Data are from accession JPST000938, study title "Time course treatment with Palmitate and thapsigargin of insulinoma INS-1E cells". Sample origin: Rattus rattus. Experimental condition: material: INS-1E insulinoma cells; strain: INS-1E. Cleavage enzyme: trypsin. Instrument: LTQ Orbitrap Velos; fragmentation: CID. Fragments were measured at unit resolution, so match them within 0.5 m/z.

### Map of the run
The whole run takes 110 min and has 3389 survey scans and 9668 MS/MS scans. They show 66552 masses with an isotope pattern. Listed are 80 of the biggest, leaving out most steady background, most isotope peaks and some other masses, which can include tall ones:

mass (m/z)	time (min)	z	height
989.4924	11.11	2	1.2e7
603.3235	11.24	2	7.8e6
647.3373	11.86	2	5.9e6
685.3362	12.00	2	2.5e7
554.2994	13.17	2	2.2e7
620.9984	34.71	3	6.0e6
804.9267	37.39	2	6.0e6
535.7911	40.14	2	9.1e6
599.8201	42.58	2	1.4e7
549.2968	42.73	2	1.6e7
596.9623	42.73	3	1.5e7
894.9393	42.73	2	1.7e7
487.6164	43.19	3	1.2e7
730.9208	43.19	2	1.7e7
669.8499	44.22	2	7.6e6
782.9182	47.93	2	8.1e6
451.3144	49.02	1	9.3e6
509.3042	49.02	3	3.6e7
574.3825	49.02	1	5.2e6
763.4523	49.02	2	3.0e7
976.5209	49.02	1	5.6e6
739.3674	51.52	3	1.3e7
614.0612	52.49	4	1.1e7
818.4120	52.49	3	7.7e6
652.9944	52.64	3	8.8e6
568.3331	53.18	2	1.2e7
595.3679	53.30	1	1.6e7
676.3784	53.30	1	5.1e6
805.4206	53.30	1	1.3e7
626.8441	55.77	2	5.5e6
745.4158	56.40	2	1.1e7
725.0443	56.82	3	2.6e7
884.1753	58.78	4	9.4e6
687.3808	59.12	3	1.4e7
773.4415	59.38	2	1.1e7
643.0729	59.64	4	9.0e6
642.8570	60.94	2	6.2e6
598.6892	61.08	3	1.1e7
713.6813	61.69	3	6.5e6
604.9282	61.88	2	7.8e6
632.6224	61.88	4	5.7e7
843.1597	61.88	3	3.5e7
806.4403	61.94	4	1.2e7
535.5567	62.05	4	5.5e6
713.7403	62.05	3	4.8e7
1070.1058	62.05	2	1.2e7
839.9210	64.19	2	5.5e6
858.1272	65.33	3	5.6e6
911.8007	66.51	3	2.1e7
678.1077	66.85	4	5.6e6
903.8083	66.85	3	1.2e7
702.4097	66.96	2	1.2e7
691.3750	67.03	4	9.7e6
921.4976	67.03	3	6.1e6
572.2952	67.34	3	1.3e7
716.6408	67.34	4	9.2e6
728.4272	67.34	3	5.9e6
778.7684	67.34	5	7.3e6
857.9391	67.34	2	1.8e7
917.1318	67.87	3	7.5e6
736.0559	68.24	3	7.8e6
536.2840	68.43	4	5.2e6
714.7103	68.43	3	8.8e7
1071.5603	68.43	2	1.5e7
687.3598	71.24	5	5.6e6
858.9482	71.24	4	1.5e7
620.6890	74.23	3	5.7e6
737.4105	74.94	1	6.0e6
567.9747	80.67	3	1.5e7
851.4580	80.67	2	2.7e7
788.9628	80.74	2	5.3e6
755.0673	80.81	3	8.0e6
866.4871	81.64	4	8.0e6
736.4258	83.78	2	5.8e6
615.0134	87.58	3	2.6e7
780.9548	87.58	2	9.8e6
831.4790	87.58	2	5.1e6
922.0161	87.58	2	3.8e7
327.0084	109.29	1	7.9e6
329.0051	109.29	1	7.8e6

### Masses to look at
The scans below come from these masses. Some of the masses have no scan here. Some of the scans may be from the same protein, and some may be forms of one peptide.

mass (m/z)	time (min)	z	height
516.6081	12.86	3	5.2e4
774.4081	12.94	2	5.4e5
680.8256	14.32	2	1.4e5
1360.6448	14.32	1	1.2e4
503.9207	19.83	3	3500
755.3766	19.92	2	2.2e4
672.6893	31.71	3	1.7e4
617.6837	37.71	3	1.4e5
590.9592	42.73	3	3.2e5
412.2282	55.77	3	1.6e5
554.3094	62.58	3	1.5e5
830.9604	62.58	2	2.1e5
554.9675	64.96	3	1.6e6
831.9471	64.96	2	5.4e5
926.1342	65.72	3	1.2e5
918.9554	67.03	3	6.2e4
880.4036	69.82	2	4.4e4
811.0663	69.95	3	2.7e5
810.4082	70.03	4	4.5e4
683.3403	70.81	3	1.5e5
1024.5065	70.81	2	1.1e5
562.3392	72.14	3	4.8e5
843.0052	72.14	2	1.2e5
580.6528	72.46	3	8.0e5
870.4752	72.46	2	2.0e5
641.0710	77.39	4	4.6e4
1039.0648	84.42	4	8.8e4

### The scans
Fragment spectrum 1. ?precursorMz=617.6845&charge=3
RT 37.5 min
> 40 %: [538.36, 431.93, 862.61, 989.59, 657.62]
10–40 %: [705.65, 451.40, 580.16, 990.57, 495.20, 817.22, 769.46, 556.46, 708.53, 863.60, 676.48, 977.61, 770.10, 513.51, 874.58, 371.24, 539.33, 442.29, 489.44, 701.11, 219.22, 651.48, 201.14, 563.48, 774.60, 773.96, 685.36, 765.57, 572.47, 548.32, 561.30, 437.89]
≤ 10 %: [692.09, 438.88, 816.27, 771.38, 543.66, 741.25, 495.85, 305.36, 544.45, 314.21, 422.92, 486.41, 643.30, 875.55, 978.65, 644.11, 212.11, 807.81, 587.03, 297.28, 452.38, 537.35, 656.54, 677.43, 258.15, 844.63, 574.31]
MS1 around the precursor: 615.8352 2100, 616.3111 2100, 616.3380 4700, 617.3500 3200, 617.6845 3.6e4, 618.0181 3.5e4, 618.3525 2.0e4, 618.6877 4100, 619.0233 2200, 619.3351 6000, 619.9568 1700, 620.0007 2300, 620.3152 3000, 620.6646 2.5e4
Sequence: [Acetyl]-AAEGAK[iTRAQ8plex]DPGGLSK[iTRAQ8plex]
Confidence: 99%
Peaks accounted for:
314.21  b3
371.24  b4
422.92  y6-H2O++
431.93  y6++
437.89  b6++
442.29  b5
451.40  y1
452.38  y1 isotope
486.41  b7-H2O++
489.44  y7++
495.20  b7++
513.51  y10+++
538.36  y2
539.33  y2 isotope
556.46  y11+++
563.48  b9-H2O++
572.47  b9++
580.16  y12+++
651.48  y3
657.62  b11++
692.09  b12-H2O++
701.11  b12++
705.65  y8++
708.53  y4
741.25  y9++
765.57  y5
769.46  y10++
844.63  y6-H2O
862.61  y6
863.60  y6 isotope
874.58  b6
875.55  b6 isotope
977.61  y7
978.65  y7 isotope
989.59  b7
990.57  b7 isotope

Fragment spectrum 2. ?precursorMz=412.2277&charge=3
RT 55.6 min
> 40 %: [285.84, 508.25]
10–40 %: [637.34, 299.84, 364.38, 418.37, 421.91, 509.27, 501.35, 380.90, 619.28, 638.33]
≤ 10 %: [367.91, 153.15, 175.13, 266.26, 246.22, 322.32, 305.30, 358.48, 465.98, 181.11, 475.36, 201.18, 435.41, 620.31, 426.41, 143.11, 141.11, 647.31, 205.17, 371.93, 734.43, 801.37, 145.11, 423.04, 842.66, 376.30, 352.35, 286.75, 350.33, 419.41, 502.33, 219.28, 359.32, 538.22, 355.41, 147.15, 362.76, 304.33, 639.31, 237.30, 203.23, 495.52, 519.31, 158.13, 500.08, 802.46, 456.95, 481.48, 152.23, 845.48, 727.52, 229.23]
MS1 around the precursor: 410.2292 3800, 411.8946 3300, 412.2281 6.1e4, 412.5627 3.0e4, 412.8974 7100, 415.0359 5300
Sequence: [iTRAQ8plex]-LTPNAGSDR
Confidence: 25%
Not ruled out: [iTRAQ8plex]-LQDVGNER 20%; other 55%
Fragments explained for the leading candidate:
175.13  y1
418.37  b1
419.41  b1 isotope
501.35  b2-H2O
502.33  b2-H2O isotope
619.28  y6
620.31  y6 isotope
801.37  b5
802.46  b5 isotope

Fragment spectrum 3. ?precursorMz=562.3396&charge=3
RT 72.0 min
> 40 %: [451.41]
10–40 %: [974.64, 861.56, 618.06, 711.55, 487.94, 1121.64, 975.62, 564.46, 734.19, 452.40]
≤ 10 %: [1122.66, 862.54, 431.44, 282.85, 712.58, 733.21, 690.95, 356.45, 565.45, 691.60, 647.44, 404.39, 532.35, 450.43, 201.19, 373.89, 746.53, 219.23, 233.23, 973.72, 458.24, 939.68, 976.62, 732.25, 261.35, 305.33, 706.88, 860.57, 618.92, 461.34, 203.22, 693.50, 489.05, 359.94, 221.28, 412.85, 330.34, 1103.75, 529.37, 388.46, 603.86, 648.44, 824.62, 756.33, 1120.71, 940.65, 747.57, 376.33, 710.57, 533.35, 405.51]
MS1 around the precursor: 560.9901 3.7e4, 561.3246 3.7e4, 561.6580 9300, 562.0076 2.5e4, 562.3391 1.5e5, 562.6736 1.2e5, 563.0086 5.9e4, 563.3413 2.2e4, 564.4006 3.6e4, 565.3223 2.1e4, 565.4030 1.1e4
Sequence: [iTRAQ8plex]-VQDVDLFIK[iTRAQ8plex]
Confidence: 99%
Peaks accounted for:
282.85  y2++
356.45  y3++
373.89  b4++
404.39  b1
405.51  b1 isotope
431.44  b5++
451.41  y1
452.40  y1 isotope
487.94  b6++
532.35  b2
533.35  b2 isotope
564.46  y2
565.45  y2 isotope
618.06  b8++
647.44  b3
648.44  b3 isotope
711.55  y3
712.58  y3 isotope
746.53  b4
747.57  b4 isotope
824.62  y4
861.56  b5
862.54  b5 isotope
939.68  y5
940.65  y5 isotope
974.64  b6
975.62  b6 isotope
1121.64  b7
1122.66  b7 isotope

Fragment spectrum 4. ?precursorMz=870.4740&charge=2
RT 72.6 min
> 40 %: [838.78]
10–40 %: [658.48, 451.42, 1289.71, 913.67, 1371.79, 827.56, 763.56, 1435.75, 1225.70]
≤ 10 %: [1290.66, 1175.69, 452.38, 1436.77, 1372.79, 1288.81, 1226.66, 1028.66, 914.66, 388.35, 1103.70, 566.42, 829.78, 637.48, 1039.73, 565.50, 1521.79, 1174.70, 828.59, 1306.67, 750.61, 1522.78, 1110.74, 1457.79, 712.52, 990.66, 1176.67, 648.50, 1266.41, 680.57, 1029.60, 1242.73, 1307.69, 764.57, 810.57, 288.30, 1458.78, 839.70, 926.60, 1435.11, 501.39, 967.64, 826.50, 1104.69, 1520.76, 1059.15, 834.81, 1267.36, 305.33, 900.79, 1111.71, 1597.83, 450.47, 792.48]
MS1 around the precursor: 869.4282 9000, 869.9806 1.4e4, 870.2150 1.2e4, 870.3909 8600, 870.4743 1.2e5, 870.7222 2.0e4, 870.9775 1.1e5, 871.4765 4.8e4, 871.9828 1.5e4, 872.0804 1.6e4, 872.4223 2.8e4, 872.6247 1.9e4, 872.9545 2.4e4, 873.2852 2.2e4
Sequence: [iTRAQ8plex]-M[Oxidation]LFDYLADK[iTRAQ8plex]
Confidence: 99%
Peaks accounted for:
451.42  y1
452.38  b1
565.50  b2
566.42  y2
637.48  y3
712.52  b3
750.61  y4
827.56  b4
828.59  b4 isotope
913.67  y5
914.66  y5 isotope
990.66  b5
1028.66  y6
1029.60  y6 isotope
1103.70  b6
1104.69  b6 isotope
1174.70  b7
1175.69  y7
1176.67  y7 isotope
1288.81  y8
1289.71  b8
1290.66  b8 isotope

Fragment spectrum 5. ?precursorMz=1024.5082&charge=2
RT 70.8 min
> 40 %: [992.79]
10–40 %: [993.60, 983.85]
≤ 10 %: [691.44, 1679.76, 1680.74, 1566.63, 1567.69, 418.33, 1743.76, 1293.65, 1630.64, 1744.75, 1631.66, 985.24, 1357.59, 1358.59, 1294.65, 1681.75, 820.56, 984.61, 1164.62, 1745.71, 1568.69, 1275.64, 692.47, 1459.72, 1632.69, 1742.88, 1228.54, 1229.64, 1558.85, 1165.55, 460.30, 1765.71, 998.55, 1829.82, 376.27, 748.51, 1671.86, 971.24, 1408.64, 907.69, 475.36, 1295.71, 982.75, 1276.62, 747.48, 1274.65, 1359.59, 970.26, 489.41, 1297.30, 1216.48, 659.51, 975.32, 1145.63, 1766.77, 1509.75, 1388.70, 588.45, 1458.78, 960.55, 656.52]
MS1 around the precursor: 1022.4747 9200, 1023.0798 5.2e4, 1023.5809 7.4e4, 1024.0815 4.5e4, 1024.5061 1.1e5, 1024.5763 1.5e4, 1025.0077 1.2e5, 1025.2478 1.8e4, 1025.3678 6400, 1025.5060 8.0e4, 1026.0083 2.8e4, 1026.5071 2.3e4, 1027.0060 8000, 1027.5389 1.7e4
Sequence: [iTRAQ8plex]-LGTDESC[Carbamidomethyl]FNM[Oxidation]ILATR
Confidence: 90%
Peaks accounted for:
418.33  b1
691.44  b4
692.47  b4 isotope
820.56  b5
1228.54  y10
1229.64  y10 isotope
1357.59  y11
1358.59  y11 isotope
1630.64  y14
1631.66  y14 isotope

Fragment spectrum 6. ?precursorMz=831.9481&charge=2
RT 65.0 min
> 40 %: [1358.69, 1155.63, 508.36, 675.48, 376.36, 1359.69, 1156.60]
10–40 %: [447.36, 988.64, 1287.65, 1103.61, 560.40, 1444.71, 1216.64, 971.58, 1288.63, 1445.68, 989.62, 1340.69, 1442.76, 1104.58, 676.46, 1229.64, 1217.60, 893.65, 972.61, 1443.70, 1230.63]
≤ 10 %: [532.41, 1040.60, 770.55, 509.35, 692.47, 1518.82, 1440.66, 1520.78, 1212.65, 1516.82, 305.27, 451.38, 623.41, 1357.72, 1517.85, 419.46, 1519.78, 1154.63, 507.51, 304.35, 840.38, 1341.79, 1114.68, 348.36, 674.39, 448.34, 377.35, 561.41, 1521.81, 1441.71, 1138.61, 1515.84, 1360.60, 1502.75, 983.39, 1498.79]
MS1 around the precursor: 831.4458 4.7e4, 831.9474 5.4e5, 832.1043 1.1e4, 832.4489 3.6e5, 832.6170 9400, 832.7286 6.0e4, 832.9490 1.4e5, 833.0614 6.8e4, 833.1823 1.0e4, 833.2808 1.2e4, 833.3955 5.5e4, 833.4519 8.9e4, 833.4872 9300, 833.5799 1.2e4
Sequence: [iTRAQ8plex]-AAIDW[Dioxidation]FDGK[iTRAQ8plex]
Confidence: 90%
Peaks accounted for:
348.36  a1
376.36  b1
377.35  b1 isotope
419.46  a2
447.36  b2
448.34  b2 isotope
451.38  y1
508.36  y2
509.35  y2 isotope
532.41  a3
560.40  b3
561.41  b3 isotope
623.41  y3
675.48  b4
676.46  b4 isotope
770.55  y4
893.65  b5
971.58  y5-NH3
972.61  y5-NH3 isotope
988.64  y5
989.62  y5 isotope
1040.60  b6
1103.61  y6
1104.58  y6 isotope
1138.61  b7-NH3
1155.63  b7
1156.60  b7 isotope
1212.65  b8
1216.64  y7
1217.60  y7 isotope
1287.65  y8
1288.63  y8 isotope

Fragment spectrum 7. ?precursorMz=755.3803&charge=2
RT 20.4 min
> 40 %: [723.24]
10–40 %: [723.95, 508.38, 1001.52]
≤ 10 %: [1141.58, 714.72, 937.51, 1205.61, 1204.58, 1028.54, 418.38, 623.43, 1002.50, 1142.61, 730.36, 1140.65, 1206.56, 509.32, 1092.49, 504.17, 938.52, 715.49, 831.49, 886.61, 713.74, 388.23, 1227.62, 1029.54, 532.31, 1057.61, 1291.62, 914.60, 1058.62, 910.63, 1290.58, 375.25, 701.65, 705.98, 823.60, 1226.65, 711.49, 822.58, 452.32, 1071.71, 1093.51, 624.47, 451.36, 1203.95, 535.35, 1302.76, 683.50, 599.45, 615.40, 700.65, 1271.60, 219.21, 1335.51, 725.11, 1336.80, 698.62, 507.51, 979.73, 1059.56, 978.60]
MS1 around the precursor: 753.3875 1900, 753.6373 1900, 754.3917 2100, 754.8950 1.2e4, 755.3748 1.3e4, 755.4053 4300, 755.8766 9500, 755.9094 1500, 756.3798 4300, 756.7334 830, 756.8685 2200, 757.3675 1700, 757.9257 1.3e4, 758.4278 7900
Sequence: [iTRAQ8plex]-LNM[Oxidation]TPEEAER
Confidence: 90%
Peaks accounted for:
375.25  y3
418.38  b1
504.17  y4
532.31  b2
730.36  y6
831.49  y7
1092.49  y9
1093.51  y9 isotope

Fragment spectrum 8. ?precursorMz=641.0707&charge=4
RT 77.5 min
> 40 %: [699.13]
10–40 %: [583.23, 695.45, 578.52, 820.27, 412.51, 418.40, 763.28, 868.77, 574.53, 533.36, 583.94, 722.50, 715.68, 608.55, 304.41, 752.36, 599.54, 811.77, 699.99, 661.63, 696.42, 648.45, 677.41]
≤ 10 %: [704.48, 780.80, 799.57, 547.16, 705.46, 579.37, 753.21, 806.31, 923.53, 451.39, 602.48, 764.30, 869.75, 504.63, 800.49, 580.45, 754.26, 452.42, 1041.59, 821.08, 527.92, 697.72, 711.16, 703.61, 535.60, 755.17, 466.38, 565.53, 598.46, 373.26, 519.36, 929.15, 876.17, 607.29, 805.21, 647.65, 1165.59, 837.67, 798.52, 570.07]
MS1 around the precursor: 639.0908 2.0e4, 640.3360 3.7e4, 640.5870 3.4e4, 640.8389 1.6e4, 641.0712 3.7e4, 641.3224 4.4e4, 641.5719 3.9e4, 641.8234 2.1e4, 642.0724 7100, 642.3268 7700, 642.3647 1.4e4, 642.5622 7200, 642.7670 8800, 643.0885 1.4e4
Sequence: [iTRAQ8plex]-LDDGW[Dioxidation]NQIQFNLSDFTRR
Confidence: 90%
Peaks accounted for:
418.40  b1
533.36  b2
547.16  y13+++
578.52  y9++
648.45  b3
699.13  y11++
715.68  y17+++
763.28  y12++
820.27  y13++
923.53  b5
929.15  y14++
1165.59  b7

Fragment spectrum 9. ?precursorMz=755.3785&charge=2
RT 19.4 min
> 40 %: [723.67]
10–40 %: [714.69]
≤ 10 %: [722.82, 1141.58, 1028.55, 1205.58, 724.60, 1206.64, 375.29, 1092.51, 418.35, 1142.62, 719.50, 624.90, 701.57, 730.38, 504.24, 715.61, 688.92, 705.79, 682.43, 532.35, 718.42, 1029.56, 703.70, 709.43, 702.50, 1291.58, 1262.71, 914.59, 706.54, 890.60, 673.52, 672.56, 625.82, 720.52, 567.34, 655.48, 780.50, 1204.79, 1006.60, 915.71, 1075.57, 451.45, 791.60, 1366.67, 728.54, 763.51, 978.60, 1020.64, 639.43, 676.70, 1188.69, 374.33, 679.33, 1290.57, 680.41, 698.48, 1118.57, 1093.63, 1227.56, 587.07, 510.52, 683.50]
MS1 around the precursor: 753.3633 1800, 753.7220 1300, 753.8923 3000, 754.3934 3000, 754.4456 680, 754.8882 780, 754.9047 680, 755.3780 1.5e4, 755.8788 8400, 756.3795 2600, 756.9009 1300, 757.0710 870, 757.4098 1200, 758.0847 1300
The same precursor as scan 7. Shared peaks include scan 7's b1, b2, y3, y4, y6 and y9.
Sequence: [iTRAQ8plex]-LNM[Oxidation]TPEEAER
Confidence: 90%
Peaks accounted for:
375.29  y3
418.35  b1
504.24  y4
532.35  b2
730.38  y6
780.50  b4
1006.60  b6
1092.51  y9
1093.63  y9 isotope
1206.64  b8

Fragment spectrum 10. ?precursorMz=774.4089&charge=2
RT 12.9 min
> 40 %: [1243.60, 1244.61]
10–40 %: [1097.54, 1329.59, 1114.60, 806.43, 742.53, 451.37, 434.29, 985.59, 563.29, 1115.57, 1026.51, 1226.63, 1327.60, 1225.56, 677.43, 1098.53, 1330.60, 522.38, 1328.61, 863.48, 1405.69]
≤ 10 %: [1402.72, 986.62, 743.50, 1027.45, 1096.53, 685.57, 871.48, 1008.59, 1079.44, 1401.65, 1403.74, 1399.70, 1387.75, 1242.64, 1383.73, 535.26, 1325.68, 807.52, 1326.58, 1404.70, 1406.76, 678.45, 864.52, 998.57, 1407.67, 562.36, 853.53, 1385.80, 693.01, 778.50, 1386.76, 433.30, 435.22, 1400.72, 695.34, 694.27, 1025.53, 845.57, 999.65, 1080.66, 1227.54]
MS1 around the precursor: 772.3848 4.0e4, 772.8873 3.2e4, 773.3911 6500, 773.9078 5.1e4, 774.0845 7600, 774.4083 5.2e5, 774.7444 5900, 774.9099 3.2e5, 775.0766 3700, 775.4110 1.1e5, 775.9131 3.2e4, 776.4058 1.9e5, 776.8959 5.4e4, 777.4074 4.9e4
Sequence: [iTRAQ8plex]-EENEGYAK[iTRAQ8plex]
Confidence: 99%
Peaks accounted for:
433.30  y1-H2O
434.29  b1
435.22  b1 isotope
451.37  y1
522.38  y2
535.26  a2
563.29  b2
677.43  b3
678.45  b3 isotope
685.57  y3
742.53  y4
743.50  y4 isotope
778.50  a4
806.43  b4
807.52  b4 isotope
845.57  b5-H2O
853.53  y5-H2O
863.48  b5
864.52  b5 isotope
871.48  y5
985.59  y6
986.62  y6 isotope
998.57  a6
1008.59  b6-H2O
1026.51  b6
1027.45  b6 isotope
1079.44  b7-H2O
1096.53  y7-H2O
1097.54  b7
1098.53  b7 isotope
1114.60  y7
1115.57  y7 isotope

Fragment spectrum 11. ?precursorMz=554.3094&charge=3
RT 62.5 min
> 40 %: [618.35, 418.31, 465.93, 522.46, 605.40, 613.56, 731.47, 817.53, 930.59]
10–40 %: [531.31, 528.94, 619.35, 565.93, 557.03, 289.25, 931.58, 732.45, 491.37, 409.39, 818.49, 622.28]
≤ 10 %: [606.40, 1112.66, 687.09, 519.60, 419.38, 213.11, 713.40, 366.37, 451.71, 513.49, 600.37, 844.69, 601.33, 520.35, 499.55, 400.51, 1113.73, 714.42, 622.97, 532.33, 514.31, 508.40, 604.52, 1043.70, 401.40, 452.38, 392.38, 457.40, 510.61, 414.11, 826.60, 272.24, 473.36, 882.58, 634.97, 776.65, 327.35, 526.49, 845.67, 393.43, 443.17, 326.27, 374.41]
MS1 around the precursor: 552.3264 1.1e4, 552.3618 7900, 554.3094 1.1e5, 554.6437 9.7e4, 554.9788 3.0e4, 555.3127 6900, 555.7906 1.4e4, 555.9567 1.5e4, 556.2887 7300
Sequence: [iTRAQ8plex]-SVNPDILSLENR
Confidence: 99%
Peaks accounted for:
272.24  y2-NH3
289.25  y2
366.37  y6++
392.38  b1
409.39  b5++
418.31  y3
419.38  y3 isotope
465.93  b6++
473.36  b2-H2O
491.37  b2
522.46  b7++
528.94  y9++
531.31  y4
532.33  y4 isotope
557.03  b8-H2O++
565.93  b8++
600.37  y5-H2O
605.40  b3
606.40  b3 isotope
613.56  b9-H2O++
618.35  y5
619.35  y5 isotope
622.28  b9++
687.09  b10++
713.40  y6-H2O
731.47  y6
732.45  y6 isotope
817.53  b5
818.49  b5 isotope
844.69  y7
845.67  y7 isotope
930.59  b6
931.58  b6 isotope
1043.70  b7
1112.66  b8-H2O
1113.73  b8-H2O isotope

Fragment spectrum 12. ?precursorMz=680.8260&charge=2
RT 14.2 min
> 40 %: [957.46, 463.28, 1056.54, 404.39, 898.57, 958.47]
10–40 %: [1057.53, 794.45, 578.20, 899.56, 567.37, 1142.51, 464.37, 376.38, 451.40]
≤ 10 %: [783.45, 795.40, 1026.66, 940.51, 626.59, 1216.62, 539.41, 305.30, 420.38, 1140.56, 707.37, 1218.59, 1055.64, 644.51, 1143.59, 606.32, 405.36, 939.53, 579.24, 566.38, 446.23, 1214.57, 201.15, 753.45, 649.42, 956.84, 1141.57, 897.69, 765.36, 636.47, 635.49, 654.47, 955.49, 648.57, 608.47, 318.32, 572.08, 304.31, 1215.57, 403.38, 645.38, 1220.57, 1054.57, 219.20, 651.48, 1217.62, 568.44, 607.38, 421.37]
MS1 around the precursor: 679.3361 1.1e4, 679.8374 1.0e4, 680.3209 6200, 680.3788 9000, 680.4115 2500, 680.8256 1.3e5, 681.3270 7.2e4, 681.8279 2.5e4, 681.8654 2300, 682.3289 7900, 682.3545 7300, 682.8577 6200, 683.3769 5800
Sequence: [iTRAQ8plex]-VYSEDGAC[Carbamidomethyl]R
Confidence: 99%
Peaks accounted for:
376.38  a1
404.39  b1
405.36  b1 isotope
446.23  y4-NH3
463.28  y4
464.37  y4 isotope
539.41  a2
567.37  b2
568.44  b2 isotope
578.20  y5
579.24  y5 isotope
626.59  a3
636.47  b3-H2O
654.47  b3
707.37  y6
783.45  b4
794.45  y7
795.40  y7 isotope
898.57  b5
899.56  b5 isotope
939.53  y8-H2O
940.51  y8-NH3
955.49  b6
957.46  y8
958.47  y8 isotope
1026.66  b7

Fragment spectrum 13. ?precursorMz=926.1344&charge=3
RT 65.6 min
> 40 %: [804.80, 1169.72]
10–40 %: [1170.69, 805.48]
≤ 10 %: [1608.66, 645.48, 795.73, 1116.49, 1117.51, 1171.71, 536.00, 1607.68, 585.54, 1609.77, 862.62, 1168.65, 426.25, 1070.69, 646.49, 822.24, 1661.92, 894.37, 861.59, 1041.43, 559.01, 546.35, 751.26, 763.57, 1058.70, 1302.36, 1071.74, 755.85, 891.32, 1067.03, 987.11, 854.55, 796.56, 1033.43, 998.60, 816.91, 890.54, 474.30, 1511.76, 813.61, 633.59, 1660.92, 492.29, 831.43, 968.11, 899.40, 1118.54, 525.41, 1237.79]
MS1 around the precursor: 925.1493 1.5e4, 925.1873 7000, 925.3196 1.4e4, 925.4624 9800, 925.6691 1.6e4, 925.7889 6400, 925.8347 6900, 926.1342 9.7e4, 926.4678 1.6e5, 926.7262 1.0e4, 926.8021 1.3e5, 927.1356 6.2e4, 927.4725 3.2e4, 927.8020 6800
Sequence: no confident match

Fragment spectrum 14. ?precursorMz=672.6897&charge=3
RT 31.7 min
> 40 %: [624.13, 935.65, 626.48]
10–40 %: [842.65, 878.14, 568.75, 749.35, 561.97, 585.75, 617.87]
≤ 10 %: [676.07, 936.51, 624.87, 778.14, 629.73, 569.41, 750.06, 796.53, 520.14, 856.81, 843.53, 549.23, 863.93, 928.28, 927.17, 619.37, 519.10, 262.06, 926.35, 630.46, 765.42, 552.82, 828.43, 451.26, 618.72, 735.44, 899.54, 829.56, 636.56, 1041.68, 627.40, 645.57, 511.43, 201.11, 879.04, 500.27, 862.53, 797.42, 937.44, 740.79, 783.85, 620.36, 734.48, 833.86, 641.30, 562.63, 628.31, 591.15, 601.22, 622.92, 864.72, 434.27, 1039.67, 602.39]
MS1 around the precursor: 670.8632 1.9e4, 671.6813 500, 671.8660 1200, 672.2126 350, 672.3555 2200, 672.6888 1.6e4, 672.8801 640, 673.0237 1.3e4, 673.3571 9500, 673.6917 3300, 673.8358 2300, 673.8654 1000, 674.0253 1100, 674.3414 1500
Sequence: [iTRAQ8plex]-RK[iTRAQ8plex]QN[Deamidated]DVFGEADQ
Confidence: 95%
Peaks accounted for:
262.06  y2
561.97  b9+++
568.75  b4++
585.75  b10+++
624.13  b11+++
626.48  b5++
676.07  b6++
749.35  b7++
765.42  y7
842.65  b9++
878.14  b10++
935.65  b11++

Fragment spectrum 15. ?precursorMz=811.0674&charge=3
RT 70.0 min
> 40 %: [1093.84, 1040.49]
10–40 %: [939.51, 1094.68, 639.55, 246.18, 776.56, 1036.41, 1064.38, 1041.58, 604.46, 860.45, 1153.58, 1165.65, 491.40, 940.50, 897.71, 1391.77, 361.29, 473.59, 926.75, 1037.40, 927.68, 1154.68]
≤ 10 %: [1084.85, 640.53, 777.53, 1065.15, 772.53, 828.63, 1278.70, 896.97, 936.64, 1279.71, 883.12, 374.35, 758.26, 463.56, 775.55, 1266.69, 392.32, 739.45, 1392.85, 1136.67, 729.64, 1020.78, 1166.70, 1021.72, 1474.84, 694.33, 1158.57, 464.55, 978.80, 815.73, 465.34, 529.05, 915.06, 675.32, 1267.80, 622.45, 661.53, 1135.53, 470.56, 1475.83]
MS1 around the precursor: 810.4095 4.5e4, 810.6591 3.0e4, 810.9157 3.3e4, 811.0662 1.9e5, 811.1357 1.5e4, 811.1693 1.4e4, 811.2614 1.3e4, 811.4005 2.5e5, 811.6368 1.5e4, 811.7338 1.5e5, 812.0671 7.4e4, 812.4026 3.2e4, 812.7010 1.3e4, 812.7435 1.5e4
Sequence: [iTRAQ8plex]-SVIGDC[Carbamidomethyl]TQLLTHYYDDAR
Confidence: 99%
Peaks accounted for:
246.18  y2
361.29  y3
392.32  b1
491.40  b2
604.46  b3
661.53  b4
739.45  y12-H2O++
776.56  b5
777.53  b5 isotope
815.73  b12++
828.63  y13++
896.97  b13++
936.64  b6
939.51  y7
940.50  y7 isotope
978.80  b14++
1020.78  y17++
1036.41  b15++
1040.49  y8
1041.58  y8 isotope
1084.85  b16-H2O++
1093.84  b16++
1135.53  y9-H2O
1153.58  y9
1154.68  y9 isotope
1165.65  b8
1166.70  b8 isotope
1266.69  y10
1267.80  y10 isotope
1278.70  b9
1279.71  b9 isotope
1391.77  b10
1392.85  b10 isotope
1474.84  b11-H2O

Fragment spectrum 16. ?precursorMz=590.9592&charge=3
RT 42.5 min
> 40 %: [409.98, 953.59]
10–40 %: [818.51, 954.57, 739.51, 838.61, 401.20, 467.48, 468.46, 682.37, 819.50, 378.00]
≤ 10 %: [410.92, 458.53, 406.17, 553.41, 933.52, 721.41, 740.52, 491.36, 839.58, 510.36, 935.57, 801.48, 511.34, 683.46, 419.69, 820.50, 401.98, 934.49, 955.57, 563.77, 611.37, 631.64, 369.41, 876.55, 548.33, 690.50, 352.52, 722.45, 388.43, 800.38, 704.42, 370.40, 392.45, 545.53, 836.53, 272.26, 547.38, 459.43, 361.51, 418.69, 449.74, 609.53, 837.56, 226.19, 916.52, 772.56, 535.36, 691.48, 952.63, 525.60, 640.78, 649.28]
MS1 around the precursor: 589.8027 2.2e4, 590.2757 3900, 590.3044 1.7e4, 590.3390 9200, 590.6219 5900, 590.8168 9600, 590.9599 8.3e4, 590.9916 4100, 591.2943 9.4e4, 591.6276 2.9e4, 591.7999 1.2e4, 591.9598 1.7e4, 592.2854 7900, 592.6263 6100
Sequence: unassigned

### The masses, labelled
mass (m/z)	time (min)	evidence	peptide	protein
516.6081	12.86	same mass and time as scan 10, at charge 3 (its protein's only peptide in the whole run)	[iTRAQ8plex]-EENEGYAK[iTRAQ8plex]	Thoc2 (rests on one peptide)
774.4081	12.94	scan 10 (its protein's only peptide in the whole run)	[iTRAQ8plex]-EENEGYAK[iTRAQ8plex]	Thoc2 (rests on one peptide)
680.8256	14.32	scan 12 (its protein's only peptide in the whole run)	[iTRAQ8plex]-VYSEDGAC[Carbamidomethyl]R	Grb7 (rests on one peptide)
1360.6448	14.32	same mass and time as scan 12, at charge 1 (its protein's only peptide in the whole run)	[iTRAQ8plex]-VYSEDGAC[Carbamidomethyl]R	Grb7 (rests on one peptide)
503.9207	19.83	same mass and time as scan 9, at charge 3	[iTRAQ8plex]-LNM[Oxidation]TPEEAER	Eif3e
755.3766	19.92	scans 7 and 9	[iTRAQ8plex]-LNM[Oxidation]TPEEAER	Eif3e
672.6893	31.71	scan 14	[iTRAQ8plex]-RK[iTRAQ8plex]QN[Deamidated]DVFGEADQ	Gdi1
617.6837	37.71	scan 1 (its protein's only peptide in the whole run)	[Acetyl]-AAEGAK[iTRAQ8plex]DPGGLSK[iTRAQ8plex]	Smchd1 (rests on one peptide)
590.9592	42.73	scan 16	not assigned	-
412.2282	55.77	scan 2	[iTRAQ8plex]-LTPNAGSDR (only a guess)	-
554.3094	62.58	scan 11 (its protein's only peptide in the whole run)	[iTRAQ8plex]-SVNPDILSLENR	Tep1 (rests on one peptide)
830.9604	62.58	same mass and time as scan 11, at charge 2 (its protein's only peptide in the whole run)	[iTRAQ8plex]-SVNPDILSLENR	Tep1 (rests on one peptide)
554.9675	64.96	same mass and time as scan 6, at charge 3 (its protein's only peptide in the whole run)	[iTRAQ8plex]-AAIDW[Dioxidation]FDGK[iTRAQ8plex]	Taf15 (rests on one peptide)
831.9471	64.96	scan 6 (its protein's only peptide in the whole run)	[iTRAQ8plex]-AAIDW[Dioxidation]FDGK[iTRAQ8plex]	Taf15 (rests on one peptide)
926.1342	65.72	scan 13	not assigned	-
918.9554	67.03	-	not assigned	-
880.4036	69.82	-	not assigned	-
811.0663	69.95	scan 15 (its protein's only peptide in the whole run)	[iTRAQ8plex]-SVIGDC[Carbamidomethyl]TQLLTHYYDDAR	Acsl6 (rests on one peptide)
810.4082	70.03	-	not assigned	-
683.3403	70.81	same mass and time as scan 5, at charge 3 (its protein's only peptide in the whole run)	[iTRAQ8plex]-LGTDESC[Carbamidomethyl]FNM[Oxidation]ILATR	Anxa7 (rests on one peptide)
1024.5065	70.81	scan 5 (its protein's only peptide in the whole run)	[iTRAQ8plex]-LGTDESC[Carbamidomethyl]FNM[Oxidation]ILATR	Anxa7 (rests on one peptide)
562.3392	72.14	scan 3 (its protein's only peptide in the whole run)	[iTRAQ8plex]-VQDVDLFIK[iTRAQ8plex]	Sepsecs (rests on one peptide)
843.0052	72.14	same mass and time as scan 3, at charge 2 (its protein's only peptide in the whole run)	[iTRAQ8plex]-VQDVDLFIK[iTRAQ8plex]	Sepsecs (rests on one peptide)
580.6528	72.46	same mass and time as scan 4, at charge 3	[iTRAQ8plex]-M[Oxidation]LFDYLADK[iTRAQ8plex]	Eif3e
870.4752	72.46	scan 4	[iTRAQ8plex]-M[Oxidation]LFDYLADK[iTRAQ8plex]	Eif3e
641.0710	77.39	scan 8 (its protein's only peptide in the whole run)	[iTRAQ8plex]-LDDGW[Dioxidation]NQIQFNLSDFTRR	RCG39041, isoform CRA_b (A6JY07) (rests on one peptide)
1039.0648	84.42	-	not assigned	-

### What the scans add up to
- Scans 4, 7 and 9: 2 peptides of Eukaryotic translation initiation factor 3 subunit E (Eif3e, Q641X8, Rattus norvegicus). These scans cover residues 112-120 and 360-369 of its 445 residues.